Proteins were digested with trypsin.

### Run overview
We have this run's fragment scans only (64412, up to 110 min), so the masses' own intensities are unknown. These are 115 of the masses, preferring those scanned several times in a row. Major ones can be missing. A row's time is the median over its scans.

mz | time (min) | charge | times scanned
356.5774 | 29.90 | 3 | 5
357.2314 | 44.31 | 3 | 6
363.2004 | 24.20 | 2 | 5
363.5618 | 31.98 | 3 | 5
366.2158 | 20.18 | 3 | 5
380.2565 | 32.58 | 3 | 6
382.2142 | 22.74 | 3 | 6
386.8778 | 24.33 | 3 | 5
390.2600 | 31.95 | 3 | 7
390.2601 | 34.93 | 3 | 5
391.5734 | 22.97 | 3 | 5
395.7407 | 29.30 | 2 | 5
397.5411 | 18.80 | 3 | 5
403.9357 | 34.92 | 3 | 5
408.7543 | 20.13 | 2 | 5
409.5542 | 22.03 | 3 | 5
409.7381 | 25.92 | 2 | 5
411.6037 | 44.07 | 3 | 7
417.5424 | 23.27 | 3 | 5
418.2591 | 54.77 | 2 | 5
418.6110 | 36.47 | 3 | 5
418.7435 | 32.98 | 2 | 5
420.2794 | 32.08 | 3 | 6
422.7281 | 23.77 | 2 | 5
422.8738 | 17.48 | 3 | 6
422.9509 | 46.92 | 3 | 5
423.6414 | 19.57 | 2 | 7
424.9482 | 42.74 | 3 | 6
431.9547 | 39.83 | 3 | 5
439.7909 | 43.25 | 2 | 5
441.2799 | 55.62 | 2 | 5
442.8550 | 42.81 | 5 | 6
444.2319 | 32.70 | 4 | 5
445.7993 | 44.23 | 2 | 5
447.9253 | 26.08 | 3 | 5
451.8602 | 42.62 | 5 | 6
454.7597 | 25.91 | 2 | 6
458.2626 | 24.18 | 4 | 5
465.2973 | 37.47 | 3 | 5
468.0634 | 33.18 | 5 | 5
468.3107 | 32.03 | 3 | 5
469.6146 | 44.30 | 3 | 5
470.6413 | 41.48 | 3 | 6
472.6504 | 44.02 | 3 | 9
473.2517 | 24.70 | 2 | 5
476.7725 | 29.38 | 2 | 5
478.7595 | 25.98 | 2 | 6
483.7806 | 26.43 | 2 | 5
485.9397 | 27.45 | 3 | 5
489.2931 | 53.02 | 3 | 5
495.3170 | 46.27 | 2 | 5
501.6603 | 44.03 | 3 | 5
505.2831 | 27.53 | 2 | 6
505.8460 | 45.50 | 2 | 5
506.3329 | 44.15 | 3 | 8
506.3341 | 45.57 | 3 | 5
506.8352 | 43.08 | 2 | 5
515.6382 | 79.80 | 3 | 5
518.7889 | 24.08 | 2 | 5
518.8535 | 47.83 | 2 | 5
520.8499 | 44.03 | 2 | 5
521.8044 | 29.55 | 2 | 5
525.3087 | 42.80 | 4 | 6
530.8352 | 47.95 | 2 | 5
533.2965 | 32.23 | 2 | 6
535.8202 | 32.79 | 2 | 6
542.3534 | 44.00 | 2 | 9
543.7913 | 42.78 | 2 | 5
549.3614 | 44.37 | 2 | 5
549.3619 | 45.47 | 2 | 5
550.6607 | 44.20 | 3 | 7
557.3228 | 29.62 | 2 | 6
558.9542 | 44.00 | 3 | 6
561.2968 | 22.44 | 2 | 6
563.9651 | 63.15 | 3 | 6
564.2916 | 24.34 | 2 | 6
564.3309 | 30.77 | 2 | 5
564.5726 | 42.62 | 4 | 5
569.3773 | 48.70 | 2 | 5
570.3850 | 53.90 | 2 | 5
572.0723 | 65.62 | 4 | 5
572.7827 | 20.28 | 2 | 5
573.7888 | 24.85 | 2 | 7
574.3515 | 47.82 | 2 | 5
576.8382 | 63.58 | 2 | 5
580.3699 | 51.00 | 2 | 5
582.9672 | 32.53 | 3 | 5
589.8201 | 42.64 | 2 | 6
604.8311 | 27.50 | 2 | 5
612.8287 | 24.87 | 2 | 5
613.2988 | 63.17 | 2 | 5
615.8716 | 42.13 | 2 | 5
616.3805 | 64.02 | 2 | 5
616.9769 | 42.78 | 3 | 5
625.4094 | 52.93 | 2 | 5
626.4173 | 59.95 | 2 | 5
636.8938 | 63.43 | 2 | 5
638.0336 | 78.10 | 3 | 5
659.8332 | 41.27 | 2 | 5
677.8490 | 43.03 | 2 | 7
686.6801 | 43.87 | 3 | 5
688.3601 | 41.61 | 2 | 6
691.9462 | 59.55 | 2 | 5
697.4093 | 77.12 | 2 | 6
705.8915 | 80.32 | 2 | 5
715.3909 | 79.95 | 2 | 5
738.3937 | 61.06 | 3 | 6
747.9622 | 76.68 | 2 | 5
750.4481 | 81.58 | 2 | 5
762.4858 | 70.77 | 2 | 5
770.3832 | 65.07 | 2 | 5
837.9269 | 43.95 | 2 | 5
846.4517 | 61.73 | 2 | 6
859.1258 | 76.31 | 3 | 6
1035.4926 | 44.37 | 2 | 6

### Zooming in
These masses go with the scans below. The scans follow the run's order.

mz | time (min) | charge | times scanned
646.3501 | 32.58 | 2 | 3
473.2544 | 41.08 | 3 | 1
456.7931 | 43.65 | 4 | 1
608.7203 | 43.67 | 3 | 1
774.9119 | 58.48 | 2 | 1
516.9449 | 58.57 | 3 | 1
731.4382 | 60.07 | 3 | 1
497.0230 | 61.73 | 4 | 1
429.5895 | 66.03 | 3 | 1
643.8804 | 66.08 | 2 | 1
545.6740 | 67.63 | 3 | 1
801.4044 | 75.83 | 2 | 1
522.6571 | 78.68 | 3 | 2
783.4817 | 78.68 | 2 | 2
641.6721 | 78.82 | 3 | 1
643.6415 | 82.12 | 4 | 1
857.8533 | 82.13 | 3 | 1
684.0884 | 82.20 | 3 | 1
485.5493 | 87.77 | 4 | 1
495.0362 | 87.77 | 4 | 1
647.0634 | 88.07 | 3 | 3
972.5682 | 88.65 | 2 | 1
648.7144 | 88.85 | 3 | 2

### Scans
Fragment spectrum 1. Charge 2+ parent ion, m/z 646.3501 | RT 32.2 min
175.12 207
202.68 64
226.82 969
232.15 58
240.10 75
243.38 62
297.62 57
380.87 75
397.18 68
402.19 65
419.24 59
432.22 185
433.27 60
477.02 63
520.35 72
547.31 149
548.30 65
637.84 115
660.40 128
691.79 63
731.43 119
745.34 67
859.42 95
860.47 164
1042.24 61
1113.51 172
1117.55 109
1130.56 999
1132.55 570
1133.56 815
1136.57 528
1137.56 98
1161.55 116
Best match: (tmtpro)-QNALEEQR
Match probability: 70%
Explained peaks:
ion	m/z
y1	175.12
y3	432.22
y7	859.42
b1	433.27
b2	547.31
b4	731.43
b5	860.47
precursor-17^2	637.84

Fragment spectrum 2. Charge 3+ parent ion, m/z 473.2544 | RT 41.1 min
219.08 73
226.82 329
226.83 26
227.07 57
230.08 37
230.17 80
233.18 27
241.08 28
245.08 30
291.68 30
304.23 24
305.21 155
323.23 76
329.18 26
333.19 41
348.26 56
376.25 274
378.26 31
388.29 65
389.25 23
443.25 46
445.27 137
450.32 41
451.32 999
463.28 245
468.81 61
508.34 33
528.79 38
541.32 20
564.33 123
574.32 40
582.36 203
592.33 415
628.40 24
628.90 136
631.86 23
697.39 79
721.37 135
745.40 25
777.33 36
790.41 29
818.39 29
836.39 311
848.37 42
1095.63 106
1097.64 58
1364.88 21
Best match: (tmtpro)-ASEEDMK(tmtpro)
Match probability: 98%
Explained peaks:
ion	m/z
y1	451.32
y2	582.36
y2^2	291.68
y3	697.39
b1	376.25
b2	463.28
b3	592.33
b4	721.37
b5	836.39
b2-18	445.27
b3-18	574.32
b5-18	818.39
a1	348.26
a3	564.33
internal-ED-18	227.07
internal-ED	245.08
tag ion	305.21

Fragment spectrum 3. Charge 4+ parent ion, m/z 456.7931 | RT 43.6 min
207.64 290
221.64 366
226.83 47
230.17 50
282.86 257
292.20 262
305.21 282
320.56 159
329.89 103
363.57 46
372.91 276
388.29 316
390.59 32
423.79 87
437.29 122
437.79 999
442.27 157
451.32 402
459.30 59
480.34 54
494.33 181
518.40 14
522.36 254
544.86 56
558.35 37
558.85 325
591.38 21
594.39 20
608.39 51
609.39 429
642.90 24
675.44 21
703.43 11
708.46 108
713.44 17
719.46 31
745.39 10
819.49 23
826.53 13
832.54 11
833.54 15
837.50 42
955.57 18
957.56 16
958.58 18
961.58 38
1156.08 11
Best match: (tmtpro)-HK(tmtpro)IEVSAK(tmtpro)
Match probability: 99%
Explained peaks:
ion	m/z
y1	451.32
y2	522.36
y3	609.39
y4	708.46
y5	837.50
b1	442.27
b1^2	221.64
b2^2	437.79
b2^3	292.20
b3^2	494.33
b3^3	329.89
b4^2	558.85
b4^3	372.91
b5^2	608.39
y3-18	591.38
y5-18	819.49
b6-18^2	642.90
internal-K(tmtpro)IE	675.44
tag ion	305.21

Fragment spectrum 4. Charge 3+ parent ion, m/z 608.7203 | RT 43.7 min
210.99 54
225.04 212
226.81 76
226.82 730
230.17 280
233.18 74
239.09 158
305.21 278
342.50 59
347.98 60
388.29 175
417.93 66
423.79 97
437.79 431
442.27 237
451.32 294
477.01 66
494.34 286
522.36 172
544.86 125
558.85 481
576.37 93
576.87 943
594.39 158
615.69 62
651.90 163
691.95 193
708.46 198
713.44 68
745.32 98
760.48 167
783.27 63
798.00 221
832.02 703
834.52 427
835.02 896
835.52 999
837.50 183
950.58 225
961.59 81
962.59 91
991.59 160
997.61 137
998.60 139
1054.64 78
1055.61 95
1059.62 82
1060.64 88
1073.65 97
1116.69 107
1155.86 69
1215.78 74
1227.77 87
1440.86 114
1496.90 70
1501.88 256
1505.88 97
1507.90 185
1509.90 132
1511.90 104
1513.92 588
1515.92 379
The same neutral mass as scan 3, at another charge and at about the same time. Recurring here: scan 3's b1, b2^2, b3^2, b4^2, y1, y2, y4 and y5.
Best match: (tmtpro)-HK(tmtpro)IEVSAK(tmtpro)
Match probability: 99%
Explained peaks:
ion	m/z
y1	451.32
y2	522.36
y4	708.46
y5	837.50
y6	950.58
y7^2	691.95
b1	442.27
b2^2	437.79
b3^2	494.34
b4	1116.69
b4^2	558.85
b5	1215.78
b6^2	651.90
tag ion	305.21

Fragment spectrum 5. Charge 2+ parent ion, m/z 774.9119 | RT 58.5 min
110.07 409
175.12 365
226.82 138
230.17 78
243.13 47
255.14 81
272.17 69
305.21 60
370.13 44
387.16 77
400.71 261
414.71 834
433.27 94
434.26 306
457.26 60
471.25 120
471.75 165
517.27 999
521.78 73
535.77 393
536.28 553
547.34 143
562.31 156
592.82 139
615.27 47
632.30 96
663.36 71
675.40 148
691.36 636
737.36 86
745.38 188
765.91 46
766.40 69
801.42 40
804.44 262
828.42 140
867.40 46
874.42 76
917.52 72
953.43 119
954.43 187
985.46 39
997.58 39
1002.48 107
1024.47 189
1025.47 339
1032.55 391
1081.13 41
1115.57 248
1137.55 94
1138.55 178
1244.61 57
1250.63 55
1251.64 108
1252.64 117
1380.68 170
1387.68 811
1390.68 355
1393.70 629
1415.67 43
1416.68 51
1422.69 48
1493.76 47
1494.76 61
Best match: (tmtpro)-EIQEIDLNDR
Match probability: 99%
Explained peaks:
ion	m/z
y1	175.12
y4	517.27
y5	632.30
y6	745.38
y7	874.42
y8	1002.48
y9	1115.57
b1	434.26
b2	547.34
b3	675.40
b4	804.44
b5	917.52
b6	1032.55
y3-17	387.16
y5-17	615.27
y8-17	985.46
precursor-18^2	765.91
precursor-17^2	766.40
tag ion	305.21
Probably mixed in: (tmtpro)-QEEHIELIASENYTSPR (3+), giving y2 272.17, b2 562.31, b3 691.36, y6 737.36, b4 828.42, y8 953.43, y9 1024.47, y10 1137.55, y11 1250.63

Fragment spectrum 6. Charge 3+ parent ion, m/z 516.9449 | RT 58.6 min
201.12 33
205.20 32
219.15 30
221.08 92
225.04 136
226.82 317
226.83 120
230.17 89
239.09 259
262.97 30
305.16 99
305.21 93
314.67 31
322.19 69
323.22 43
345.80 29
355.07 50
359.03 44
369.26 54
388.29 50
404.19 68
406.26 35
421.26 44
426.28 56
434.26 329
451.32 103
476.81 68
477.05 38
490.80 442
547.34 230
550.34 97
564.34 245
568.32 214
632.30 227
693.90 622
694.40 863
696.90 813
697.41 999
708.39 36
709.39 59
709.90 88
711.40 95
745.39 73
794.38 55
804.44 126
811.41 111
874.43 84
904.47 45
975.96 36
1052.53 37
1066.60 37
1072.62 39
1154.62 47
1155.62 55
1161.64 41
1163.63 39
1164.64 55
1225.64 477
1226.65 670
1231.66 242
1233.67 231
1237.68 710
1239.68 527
Same neutral mass as scan 5, at another charge and at about the same time. The peaks in common include that scan's b1, b2, b4, y5, y6 and y7.
Best match: (tmtpro)-EIQEIDLNDR
Match probability: 90%
Explained peaks:
ion	m/z
y3	404.19
y5	632.30
y6	745.39
y7	874.43
b1	434.26
b2	547.34
b4	804.44
a1	406.26
tag ion	305.21

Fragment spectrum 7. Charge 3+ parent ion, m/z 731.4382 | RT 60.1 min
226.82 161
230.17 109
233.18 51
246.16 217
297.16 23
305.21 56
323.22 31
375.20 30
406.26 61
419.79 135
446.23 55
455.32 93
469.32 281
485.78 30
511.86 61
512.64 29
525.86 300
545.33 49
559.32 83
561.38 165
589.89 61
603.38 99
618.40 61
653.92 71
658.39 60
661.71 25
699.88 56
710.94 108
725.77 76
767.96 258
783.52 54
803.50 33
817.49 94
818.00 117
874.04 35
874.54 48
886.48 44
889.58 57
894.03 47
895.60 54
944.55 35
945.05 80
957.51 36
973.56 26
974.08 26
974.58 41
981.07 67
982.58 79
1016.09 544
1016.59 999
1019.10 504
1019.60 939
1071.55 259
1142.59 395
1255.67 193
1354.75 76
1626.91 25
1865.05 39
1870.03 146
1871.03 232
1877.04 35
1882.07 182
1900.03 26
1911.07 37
Best match: (tmtpro)-TK(tmtpro)VIAGGANNVLAEAR
Match probability: 99%
Explained peaks:
ion	m/z
y2	246.16
y3	375.20
y4	446.23
y5	559.32
y6	658.39
y8	886.48
y9	957.51
y11	1071.55
y12	1142.59
y13	1255.67
y14	1354.75
y15^2	894.03
b1	406.26
b2^2	419.79
b3^2	469.32
b4^2	525.86
b5^2	561.38
b6^2	589.89
b7^2	618.40
b8^2	653.92
b9^2	710.94
b10^2	767.96
b11^2	817.49
b12^2	874.04
b14^2	974.08
precursor-17^3	725.77
tag ion	305.21
b11^2 M+1	818.00
b12^2 M+1	874.54
b14^2 M+1	974.58

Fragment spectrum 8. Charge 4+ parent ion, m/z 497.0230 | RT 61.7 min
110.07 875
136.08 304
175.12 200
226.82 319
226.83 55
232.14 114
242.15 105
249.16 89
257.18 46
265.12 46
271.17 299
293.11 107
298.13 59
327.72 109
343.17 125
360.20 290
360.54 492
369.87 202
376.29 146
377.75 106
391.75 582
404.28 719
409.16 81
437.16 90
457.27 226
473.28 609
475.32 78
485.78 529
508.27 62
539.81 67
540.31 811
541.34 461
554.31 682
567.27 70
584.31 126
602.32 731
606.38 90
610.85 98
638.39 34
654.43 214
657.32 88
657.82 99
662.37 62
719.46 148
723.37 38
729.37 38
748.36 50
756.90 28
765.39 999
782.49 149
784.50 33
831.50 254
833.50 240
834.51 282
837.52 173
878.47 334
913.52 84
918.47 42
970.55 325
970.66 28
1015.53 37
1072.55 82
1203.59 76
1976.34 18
Best match: (tmtpro)-VHLQMGHLYELQGR
Match probability: 99%
Explained peaks:
ion	m/z
y1	175.12
y2	232.14
y3	360.20
y4	473.28
y5	602.32
y6	765.39
y7	878.47
y8	1015.53
y8^2	508.27
y9	1072.55
y10	1203.59
b1	404.28
b2	541.34
b2^2	271.17
b3	654.43
b3^2	327.72
b4	782.49
b4^2	391.75
b5	913.52
b5^2	457.27
b6	970.55
b6^2	485.78
b7^2	554.31
b7^3	369.87
b8^2	610.85
b10^2	756.90
y3-17	343.17
y5-18	584.31
y6-17	748.36
y11-18^2	657.32
y11-17^2	657.82
a1	376.29
internal-LQ	242.15
internal-YE-28	265.12
internal-YE	293.11
imm H	110.07
imm Y	136.08

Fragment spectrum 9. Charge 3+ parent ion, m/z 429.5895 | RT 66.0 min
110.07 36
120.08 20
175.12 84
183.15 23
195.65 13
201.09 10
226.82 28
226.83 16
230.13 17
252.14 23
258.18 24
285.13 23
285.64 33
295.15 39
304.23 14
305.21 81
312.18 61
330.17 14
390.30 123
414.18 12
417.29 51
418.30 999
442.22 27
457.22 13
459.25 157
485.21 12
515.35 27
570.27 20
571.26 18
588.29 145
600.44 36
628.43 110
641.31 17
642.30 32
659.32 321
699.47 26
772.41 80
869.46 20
Best match: (tmtpro)-LPLAEFHR
Match probability: 99%
Explained peaks:
ion	m/z
y1	175.12
y2	312.18
y3	459.25
y3^2	230.13
y4	588.29
y5	659.32
y5^2	330.17
y6	772.41
y7	869.46
b1	418.30
b2	515.35
b3	628.43
b4	699.47
y2-17	295.15
y3-17	442.22
y4-18	570.27
y4-17	571.26
y4-18^2	285.64
y5-18	641.31
y5-17	642.30
a1	390.30
a3	600.44
internal-AE	201.09
internal-FH	285.13
internal-EFH	414.18
internal-AEFH	485.21
imm H	110.07
imm F	120.08
tag ion	305.21

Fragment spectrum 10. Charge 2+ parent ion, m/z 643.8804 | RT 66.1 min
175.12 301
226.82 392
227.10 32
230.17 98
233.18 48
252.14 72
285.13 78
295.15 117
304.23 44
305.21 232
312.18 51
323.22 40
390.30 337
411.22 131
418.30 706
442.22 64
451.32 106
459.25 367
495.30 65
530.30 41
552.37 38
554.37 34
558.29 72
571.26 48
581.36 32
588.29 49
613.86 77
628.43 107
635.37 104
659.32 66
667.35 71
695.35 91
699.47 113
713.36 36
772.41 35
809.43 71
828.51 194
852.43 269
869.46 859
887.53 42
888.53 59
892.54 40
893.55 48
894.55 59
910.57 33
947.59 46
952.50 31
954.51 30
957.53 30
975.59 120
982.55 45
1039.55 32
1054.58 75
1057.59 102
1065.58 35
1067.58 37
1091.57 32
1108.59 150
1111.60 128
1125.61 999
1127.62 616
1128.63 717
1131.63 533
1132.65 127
Same neutral mass as scan 9, at another charge and at about the same time. Recurring here: that scan's b4, y1, y2, y3, y4, y5, y6 and y7.
Best match: (tmtpro)-LPLAEFHR
Match probability: 99%
Explained peaks:
ion	m/z
y1	175.12
y2	312.18
y3	459.25
y4	588.29
y5	659.32
y6	772.41
y7	869.46
b1	418.30
b3	628.43
b4	699.47
b5	828.51
b6	975.59
y2-17	295.15
y3-17	442.22
y4-17	571.26
y7-17	852.43
a1	390.30
a6	947.59
precursor-17^2	635.37
internal-PLAE	411.22
internal-PLAEF	558.29
internal-PLAEFH	695.35
tag ion	305.21

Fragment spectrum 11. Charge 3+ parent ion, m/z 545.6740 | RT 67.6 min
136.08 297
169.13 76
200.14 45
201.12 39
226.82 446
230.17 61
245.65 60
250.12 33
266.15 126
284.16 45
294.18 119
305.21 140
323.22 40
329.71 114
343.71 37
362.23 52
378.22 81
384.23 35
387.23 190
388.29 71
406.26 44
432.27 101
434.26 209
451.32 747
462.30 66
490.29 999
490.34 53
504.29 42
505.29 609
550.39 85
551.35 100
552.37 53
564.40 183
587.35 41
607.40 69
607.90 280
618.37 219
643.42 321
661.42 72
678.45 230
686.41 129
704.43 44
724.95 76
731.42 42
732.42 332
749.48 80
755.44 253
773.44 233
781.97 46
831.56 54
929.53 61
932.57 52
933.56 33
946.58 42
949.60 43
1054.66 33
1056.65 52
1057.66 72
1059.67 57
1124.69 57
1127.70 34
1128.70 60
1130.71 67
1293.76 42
Best match: (tmtpro)-GQPVSLANLK(tmtpro)
Match probability: 99%
Explained peaks:
ion	m/z
y1	451.32
y2	564.40
y3	678.45
y4	749.48
y6	949.60
b1	362.23
b2	490.29
b3	587.35
b4	686.41
b5	773.44
y3-17	661.42
y6-17	932.57
y8-18	1127.70
y8-17	1128.70
b5-18	755.44
a2	462.30
internal-PVS-18	266.15
internal-PVS	284.16
tag ion	305.21

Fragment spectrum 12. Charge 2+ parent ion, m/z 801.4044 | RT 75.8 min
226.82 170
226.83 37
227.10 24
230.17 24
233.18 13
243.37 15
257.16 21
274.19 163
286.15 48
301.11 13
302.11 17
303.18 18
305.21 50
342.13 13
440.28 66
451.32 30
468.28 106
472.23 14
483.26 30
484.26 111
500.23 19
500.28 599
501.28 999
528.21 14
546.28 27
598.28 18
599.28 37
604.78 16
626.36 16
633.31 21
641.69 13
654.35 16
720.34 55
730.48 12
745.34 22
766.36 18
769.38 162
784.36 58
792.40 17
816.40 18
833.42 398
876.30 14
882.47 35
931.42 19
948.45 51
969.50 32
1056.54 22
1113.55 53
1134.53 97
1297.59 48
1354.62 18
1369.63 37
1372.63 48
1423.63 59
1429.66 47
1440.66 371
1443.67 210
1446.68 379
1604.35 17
Best match: (tmtpro)-YWDLSSGWQR
Match probability: 99%
Explained peaks:
ion	m/z
y2	303.18
y4	546.28
y5	633.31
y6	720.34
y7	833.42
y8	948.45
y9	1134.53
b1	468.28
b2	654.35
b3	769.38
b4	882.47
b5	969.50
b6	1056.54
b7	1113.55
y2-17	286.15
y3-17	472.23
y7-17	816.40
y8-17	931.42
a1	440.28
a2	626.36
precursor-18^2	792.40
tag ion	305.21

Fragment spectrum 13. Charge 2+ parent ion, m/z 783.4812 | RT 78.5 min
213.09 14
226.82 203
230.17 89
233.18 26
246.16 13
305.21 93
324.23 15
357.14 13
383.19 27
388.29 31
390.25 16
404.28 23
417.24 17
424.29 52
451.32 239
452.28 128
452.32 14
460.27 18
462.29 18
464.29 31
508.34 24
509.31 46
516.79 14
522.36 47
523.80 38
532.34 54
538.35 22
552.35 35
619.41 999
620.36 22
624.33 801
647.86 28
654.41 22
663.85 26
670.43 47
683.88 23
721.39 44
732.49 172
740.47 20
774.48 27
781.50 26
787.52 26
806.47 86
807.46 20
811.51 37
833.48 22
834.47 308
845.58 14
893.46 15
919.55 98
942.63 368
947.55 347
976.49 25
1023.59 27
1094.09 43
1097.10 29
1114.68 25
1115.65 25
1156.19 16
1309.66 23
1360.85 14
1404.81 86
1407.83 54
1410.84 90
Best match: (tmtpro)-FGDPLLPAK(tmtpro)
Match probability: 99%
Explained peaks:
ion	m/z
y1	451.32
y2	522.36
y3	619.41
y4	732.49
y5	845.58
y6	942.63
y8	1114.68
b1	452.28
b2	509.31
b3	624.33
b5	834.47
b6	947.55
a1	424.29
a5	806.47
a6	919.55
precursor-18^2	774.48
internal-DP	213.09
internal-PLL	324.23
internal-GDPL	383.19
tag ion	305.21

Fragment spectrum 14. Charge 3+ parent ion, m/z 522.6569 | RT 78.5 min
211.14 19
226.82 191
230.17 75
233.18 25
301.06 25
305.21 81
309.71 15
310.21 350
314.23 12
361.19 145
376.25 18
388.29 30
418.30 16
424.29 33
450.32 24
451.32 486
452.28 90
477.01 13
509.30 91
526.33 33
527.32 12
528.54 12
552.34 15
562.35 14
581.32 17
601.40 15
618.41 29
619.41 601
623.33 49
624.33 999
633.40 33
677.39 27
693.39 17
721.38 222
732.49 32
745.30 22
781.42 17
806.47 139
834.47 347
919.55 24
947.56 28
The same neutral mass as scan 13, in a different charge state and at about the same time. Shared peaks include scan 13's b1, b2, b3, b5, y1, y3 and y4.
Best match: (tmtpro)-FGDPLLPAK(tmtpro)
Match probability: 99%
Explained peaks:
ion	m/z
y1	451.32
y3	619.41
y3^2	310.21
y4	732.49
b1	452.28
b2	509.30
b3	624.33
b4	721.38
b5	834.47
y3-18	601.40
a1	424.29
a4	693.39
a5	806.47
internal-PL	211.14
tag ion	305.21

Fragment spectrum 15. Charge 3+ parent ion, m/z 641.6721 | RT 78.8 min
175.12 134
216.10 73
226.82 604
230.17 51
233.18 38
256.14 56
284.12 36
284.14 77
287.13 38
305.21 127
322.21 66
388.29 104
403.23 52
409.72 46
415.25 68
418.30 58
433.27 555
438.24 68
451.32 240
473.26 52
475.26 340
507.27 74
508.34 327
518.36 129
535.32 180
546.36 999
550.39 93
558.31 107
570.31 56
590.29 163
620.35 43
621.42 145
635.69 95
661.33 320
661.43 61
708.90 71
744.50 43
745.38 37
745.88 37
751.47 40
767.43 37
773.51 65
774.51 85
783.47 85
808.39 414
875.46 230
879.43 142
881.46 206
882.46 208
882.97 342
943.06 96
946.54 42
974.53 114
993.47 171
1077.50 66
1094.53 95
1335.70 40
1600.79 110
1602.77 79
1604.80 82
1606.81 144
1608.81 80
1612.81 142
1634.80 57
Best match: (tmtpro)-QLPWTNAFADAQTR
Match probability: 99%
Explained peaks:
ion	m/z
y1	175.12
y4	475.26
y5	590.29
y6	661.33
y7	808.39
y8	879.43
y9	993.47
b1	433.27
b2	546.36
y5-17^2	287.13
y10-17	1077.50
a2	518.36
tag ion	305.21

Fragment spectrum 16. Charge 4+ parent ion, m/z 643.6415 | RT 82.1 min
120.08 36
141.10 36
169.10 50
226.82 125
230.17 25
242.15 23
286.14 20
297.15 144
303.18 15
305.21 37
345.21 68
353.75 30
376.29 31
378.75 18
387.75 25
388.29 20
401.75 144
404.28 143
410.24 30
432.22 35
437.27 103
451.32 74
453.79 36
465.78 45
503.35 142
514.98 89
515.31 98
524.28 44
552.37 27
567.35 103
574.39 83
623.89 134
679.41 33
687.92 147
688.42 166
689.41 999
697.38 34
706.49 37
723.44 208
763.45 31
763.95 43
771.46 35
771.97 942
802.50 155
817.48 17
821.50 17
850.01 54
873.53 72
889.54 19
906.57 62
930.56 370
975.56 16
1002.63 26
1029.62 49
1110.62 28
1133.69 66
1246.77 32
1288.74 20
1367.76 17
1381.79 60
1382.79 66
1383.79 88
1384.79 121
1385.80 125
Best match: (tmtpro)-VVADIAGVPAQINIAEVRK(tmtpro)
Match probability: 99%
Explained peaks:
ion	m/z
y1	451.32
y3	706.49
y3^2	353.75
y5	906.57
y5^2	453.79
y7	1133.69
y7^2	567.35
y8	1246.77
y8^2	623.89
y9^2	687.92
y10^2	723.44
y11^2	771.97
y11^3	514.98
y12^2	821.50
y13^2	850.01
b1	404.28
b2	503.35
b3	574.39
b4	689.41
b5	802.50
b6	873.53
b7	930.56
b8	1029.62
y5-17	889.54
y6-17	1002.63
y9-17^2	679.41
y11-17^2	763.45
a1	376.29
internal-PA-28	141.10
internal-PA	169.10
internal-QI	242.15
internal-VAD	286.14
internal-PAQ	297.15
internal-PAQI	410.24
internal-PAQIN	524.28
tag ion	305.21
y11^3 M+1	515.31
y9^2 M+1	688.42
y11-17^2 M+1	763.95

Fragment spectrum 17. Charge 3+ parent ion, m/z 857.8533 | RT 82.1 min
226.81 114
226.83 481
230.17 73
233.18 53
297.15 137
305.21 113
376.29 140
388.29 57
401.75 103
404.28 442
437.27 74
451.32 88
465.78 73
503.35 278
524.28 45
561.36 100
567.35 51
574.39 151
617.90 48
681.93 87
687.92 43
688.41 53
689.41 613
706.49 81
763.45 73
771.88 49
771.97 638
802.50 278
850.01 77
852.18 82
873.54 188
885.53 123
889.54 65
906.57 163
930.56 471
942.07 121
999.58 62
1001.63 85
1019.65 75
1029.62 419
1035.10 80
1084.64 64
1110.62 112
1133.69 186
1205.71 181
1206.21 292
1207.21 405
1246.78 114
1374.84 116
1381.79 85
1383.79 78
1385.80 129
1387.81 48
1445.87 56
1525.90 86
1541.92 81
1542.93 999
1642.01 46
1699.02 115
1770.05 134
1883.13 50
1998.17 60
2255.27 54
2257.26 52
The same neutral mass as scan 16, at another charge and at about the same time. Shared peaks include that scan's y3, y5, y7, y7^2, y8, y9^2, y11^2 and y13^2.
Best match: (tmtpro)-VVADIAGVPAQINIAEVRK(tmtpro)
Match probability: 99%
Explained peaks:
ion	m/z
y1	451.32
y3	706.49
y5	906.57
y6	1019.65
y7	1133.69
y7^2	567.35
y8	1246.78
y9	1374.84
y9^2	687.92
y10	1445.87
y11	1542.93
y11^2	771.97
y13	1699.02
y13^2	850.01
y14	1770.05
y14^2	885.53
y15	1883.13
y15^2	942.07
y16	1998.17
y16^2	999.58
y17^2	1035.10
y18^2	1084.64
b1	404.28
b2	503.35
b3	574.39
b4	689.41
b5	802.50
b6	873.54
b7	930.56
b8	1029.62
y5-17	889.54
y6-18	1001.63
y11-17	1525.90
y11-17^2	763.45
a1	376.29
precursor-17^3	852.18
internal-PAQ	297.15
internal-PAQIN	524.28
tag ion	305.21

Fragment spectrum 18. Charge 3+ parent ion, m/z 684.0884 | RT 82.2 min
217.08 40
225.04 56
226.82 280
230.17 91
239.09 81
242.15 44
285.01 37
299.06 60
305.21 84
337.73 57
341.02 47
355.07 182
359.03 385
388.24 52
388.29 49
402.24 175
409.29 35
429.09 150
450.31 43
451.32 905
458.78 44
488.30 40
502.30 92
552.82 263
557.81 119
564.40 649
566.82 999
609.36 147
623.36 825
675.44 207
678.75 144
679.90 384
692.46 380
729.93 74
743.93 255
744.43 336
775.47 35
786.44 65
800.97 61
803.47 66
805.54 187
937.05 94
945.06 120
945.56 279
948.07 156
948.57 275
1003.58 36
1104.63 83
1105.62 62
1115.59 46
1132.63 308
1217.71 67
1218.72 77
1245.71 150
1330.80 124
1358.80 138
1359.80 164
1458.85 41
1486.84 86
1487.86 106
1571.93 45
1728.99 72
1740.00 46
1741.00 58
Best match: (tmtpro)-RVNEISELLQIK(tmtpro)
Match probability: 99%
Explained peaks:
ion	m/z
y1	451.32
y2	564.40
y3	692.46
y4	805.54
b4	803.47
b4^2	402.24
b5^2	458.78
b6	1003.58
b6^2	502.30
b7	1132.63
b7^2	566.82
b8	1245.71
b8^2	623.36
b9	1358.80
b9^2	679.90
b10	1486.84
b10^2	743.93
y3-17	675.44
y9-17	1359.80
y11-18	1571.93
b4-17	786.44
b7-17	1115.59
b7-18^2	557.81
a4	775.47
a7	1104.63
a8	1217.71
a9	1330.80
a10	1458.85
internal-SE	217.08
internal-LQ	242.15
tag ion	305.21
b10^2 M+1	744.43
a8 M+1	1218.72
b10 M+1	1487.86

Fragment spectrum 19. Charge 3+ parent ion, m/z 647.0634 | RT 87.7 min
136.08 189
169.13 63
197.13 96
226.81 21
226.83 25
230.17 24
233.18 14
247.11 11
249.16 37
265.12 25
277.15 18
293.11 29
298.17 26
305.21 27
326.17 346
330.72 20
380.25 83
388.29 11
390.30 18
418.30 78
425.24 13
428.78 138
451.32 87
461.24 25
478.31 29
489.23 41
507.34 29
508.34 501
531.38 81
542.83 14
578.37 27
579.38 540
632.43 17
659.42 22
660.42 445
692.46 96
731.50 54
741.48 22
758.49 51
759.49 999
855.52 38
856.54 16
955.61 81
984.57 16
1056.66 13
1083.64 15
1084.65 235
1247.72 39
Best match: (tmtpro)-LIEVPVEYIAGK(tmtpro)
Match probability: 99%
Explained peaks:
ion	m/z
y1	451.32
y2	508.34
y3	579.38
y4	692.46
y5	855.52
y6	984.57
y7	1083.64
b1	418.30
b2	531.38
b3	660.42
b4	759.49
b5	856.54
b6	955.61
b7	1084.65
b8	1247.72
b4-18	741.48
a1	390.30
a3	632.43
a4	731.50
a7	1056.66
internal-VP-28	169.13
internal-VP	197.13
internal-YI-28	249.16
internal-EY-28	265.12
internal-YI	277.15
internal-EY	293.11
internal-EVP	326.17
internal-EVPV	425.24
internal-PVEY	489.23
imm Y	136.08
tag ion	305.21

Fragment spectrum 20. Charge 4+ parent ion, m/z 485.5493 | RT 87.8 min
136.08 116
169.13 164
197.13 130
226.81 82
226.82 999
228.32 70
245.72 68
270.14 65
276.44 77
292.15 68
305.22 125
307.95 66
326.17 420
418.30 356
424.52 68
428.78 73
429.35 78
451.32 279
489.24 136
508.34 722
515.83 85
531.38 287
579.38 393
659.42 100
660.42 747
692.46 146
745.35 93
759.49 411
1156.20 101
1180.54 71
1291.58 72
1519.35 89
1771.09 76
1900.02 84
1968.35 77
Same neutral mass as scan 19, in a different charge state and at about the same time. Shared peaks include that scan's b1, b2, b3, b4, y1, y2, y3 and y4.
Best match: (tmtpro)-LIEVPVEYIAGK(tmtpro)
Match probability: 99%
Explained peaks:
ion	m/z
y1	451.32
y2	508.34
y3	579.38
y4	692.46
b1	418.30
b2	531.38
b3	660.42
b4	759.49
internal-VP-28	169.13
internal-VP	197.13
internal-EVP	326.17
internal-PVEY	489.24
imm Y	136.08
tag ion	305.22

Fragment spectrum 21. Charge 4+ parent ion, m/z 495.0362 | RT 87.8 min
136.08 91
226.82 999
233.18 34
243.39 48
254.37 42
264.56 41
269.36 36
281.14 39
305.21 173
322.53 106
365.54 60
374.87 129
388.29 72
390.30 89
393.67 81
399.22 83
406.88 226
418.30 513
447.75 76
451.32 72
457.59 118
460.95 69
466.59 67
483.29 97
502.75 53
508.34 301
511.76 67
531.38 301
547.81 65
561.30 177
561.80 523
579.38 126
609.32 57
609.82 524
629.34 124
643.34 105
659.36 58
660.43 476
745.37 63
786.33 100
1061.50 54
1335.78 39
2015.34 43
Relative to scan 19, the neutral mass is about 37.95 Da heavier. Shared peaks include that scan's b1, b2, b3, y1, y2 and y3.
Best match: (tmtpro)-LIEVPVEYIAGK(tmtpro) and a calcium ion in place of two protons (+37.947 Da), position not fixed by the fragments
Match probability: 90%
Explained peaks:
ion	m/z
y1	451.32
y2	508.34
y3	579.38
y6^2	511.76
y7^2	561.30
y8^2	609.82
y9^2	659.36
b1	418.30
b2	531.38
b3	660.43
y6-18^2	502.75
a1	390.30
imm Y	136.08
tag ion	305.21

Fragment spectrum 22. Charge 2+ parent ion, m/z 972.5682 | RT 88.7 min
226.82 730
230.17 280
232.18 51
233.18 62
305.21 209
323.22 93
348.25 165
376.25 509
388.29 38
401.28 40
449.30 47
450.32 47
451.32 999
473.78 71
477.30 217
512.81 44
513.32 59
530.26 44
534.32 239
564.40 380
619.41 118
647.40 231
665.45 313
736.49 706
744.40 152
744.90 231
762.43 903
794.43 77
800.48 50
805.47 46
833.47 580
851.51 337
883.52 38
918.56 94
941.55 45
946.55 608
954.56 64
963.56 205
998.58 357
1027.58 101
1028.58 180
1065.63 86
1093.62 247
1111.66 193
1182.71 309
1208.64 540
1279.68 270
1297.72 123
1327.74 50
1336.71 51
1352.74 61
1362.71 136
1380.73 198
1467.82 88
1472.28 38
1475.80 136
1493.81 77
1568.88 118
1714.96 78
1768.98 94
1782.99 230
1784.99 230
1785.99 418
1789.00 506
Best match: (tmtpro)-ATGLDALFDATIK(tmtpro)
Match probability: 50%
Alternatives: (tmtpro)-ATGLDALFDATLK(tmtpro), 50%
Explained peaks (best match):
ion	m/z
y1	451.32
y2	564.40
y3	665.45
y4	736.49
y5	851.51
y6	998.58
y7	1111.66
y8	1182.71
y9	1297.72
y11	1467.82
y12	1568.88
b1	376.25
b2	477.30
b3	534.32
b4	647.40
b5	762.43
b6	833.47
b7	946.55
b8	1093.62
b9	1208.64
b10	1279.68
b11	1380.73
b12	1493.81
b11-18	1362.71
b12-18	1475.80
a1	348.25
a2	449.30
a4	619.41
a6	805.47
a7	918.56
a8	1065.63
a11	1352.74
precursor-18^2	963.56
tag ion	305.21

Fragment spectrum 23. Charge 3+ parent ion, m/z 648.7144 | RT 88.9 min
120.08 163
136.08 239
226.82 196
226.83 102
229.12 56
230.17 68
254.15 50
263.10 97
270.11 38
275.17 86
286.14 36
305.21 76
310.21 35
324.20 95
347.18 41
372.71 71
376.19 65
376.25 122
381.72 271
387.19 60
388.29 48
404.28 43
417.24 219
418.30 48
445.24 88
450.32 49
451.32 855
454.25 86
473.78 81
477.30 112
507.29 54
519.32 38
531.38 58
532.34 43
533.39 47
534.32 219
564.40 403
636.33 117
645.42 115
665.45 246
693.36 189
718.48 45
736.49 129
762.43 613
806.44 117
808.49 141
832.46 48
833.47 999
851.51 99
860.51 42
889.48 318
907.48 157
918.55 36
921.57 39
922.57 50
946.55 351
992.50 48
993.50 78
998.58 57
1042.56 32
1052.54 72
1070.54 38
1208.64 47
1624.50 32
Best match: (tmtpro)-ATGLDALFDATIK(tmtpro)
Match probability: 50%
Alternatives: (tmtpro)-ATGLDALFDATLK(tmtpro), 50%
Explained peaks (best match):
ion	m/z
y1	451.32
y2	564.40
y3	665.45
y4	736.49
y5	851.51
y6	998.58
b1	376.25
b2	477.30
b3	534.32
b5	762.43
b6	833.47
b7	946.55
b9	1208.64
y4-18	718.48
a7	918.55
internal-LD	229.12
internal-FD	263.10
internal-GLD	286.14
internal-LFD	376.19
internal-TGLD	387.19
imm F	120.08
tag ion	305.21

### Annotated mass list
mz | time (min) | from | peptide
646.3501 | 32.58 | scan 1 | (tmtpro)-QNALEEQR (uncertain)
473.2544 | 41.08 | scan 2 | (tmtpro)-ASEEDMK(tmtpro)
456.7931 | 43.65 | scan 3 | (tmtpro)-HK(tmtpro)IEVSAK(tmtpro)
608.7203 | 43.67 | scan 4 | (tmtpro)-HK(tmtpro)IEVSAK(tmtpro)
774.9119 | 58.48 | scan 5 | (tmtpro)-EIQEIDLNDR
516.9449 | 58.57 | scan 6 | (tmtpro)-EIQEIDLNDR
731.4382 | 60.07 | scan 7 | (tmtpro)-TK(tmtpro)VIAGGANNVLAEAR
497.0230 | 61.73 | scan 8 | (tmtpro)-VHLQMGHLYELQGR
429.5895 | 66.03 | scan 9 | (tmtpro)-LPLAEFHR
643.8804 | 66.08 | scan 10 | (tmtpro)-LPLAEFHR
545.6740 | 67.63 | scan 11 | (tmtpro)-GQPVSLANLK(tmtpro)
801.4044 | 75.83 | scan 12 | (tmtpro)-YWDLSSGWQR
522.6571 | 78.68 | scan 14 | (tmtpro)-FGDPLLPAK(tmtpro)
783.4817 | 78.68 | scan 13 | (tmtpro)-FGDPLLPAK(tmtpro)
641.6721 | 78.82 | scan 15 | (tmtpro)-QLPWTNAFADAQTR
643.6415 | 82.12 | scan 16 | (tmtpro)-VVADIAGVPAQINIAEVRK(tmtpro)
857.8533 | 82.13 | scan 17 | (tmtpro)-VVADIAGVPAQINIAEVRK(tmtpro)
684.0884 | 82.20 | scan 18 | (tmtpro)-RVNEISELLQIK(tmtpro)
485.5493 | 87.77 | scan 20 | (tmtpro)-LIEVPVEYIAGK(tmtpro)
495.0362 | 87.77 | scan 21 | (tmtpro)-LIEVPVEYIAGK(tmtpro), carrying a calcium ion in place of two protons (+37.947 Da) at an undetermined site
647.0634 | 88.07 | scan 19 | (tmtpro)-LIEVPVEYIAGK(tmtpro)
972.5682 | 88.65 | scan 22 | (tmtpro)-ATGLDALFDATIK(tmtpro) (I or L uncertain)
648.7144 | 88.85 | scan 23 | (tmtpro)-ATGLDALFDATIK(tmtpro) (I or L uncertain)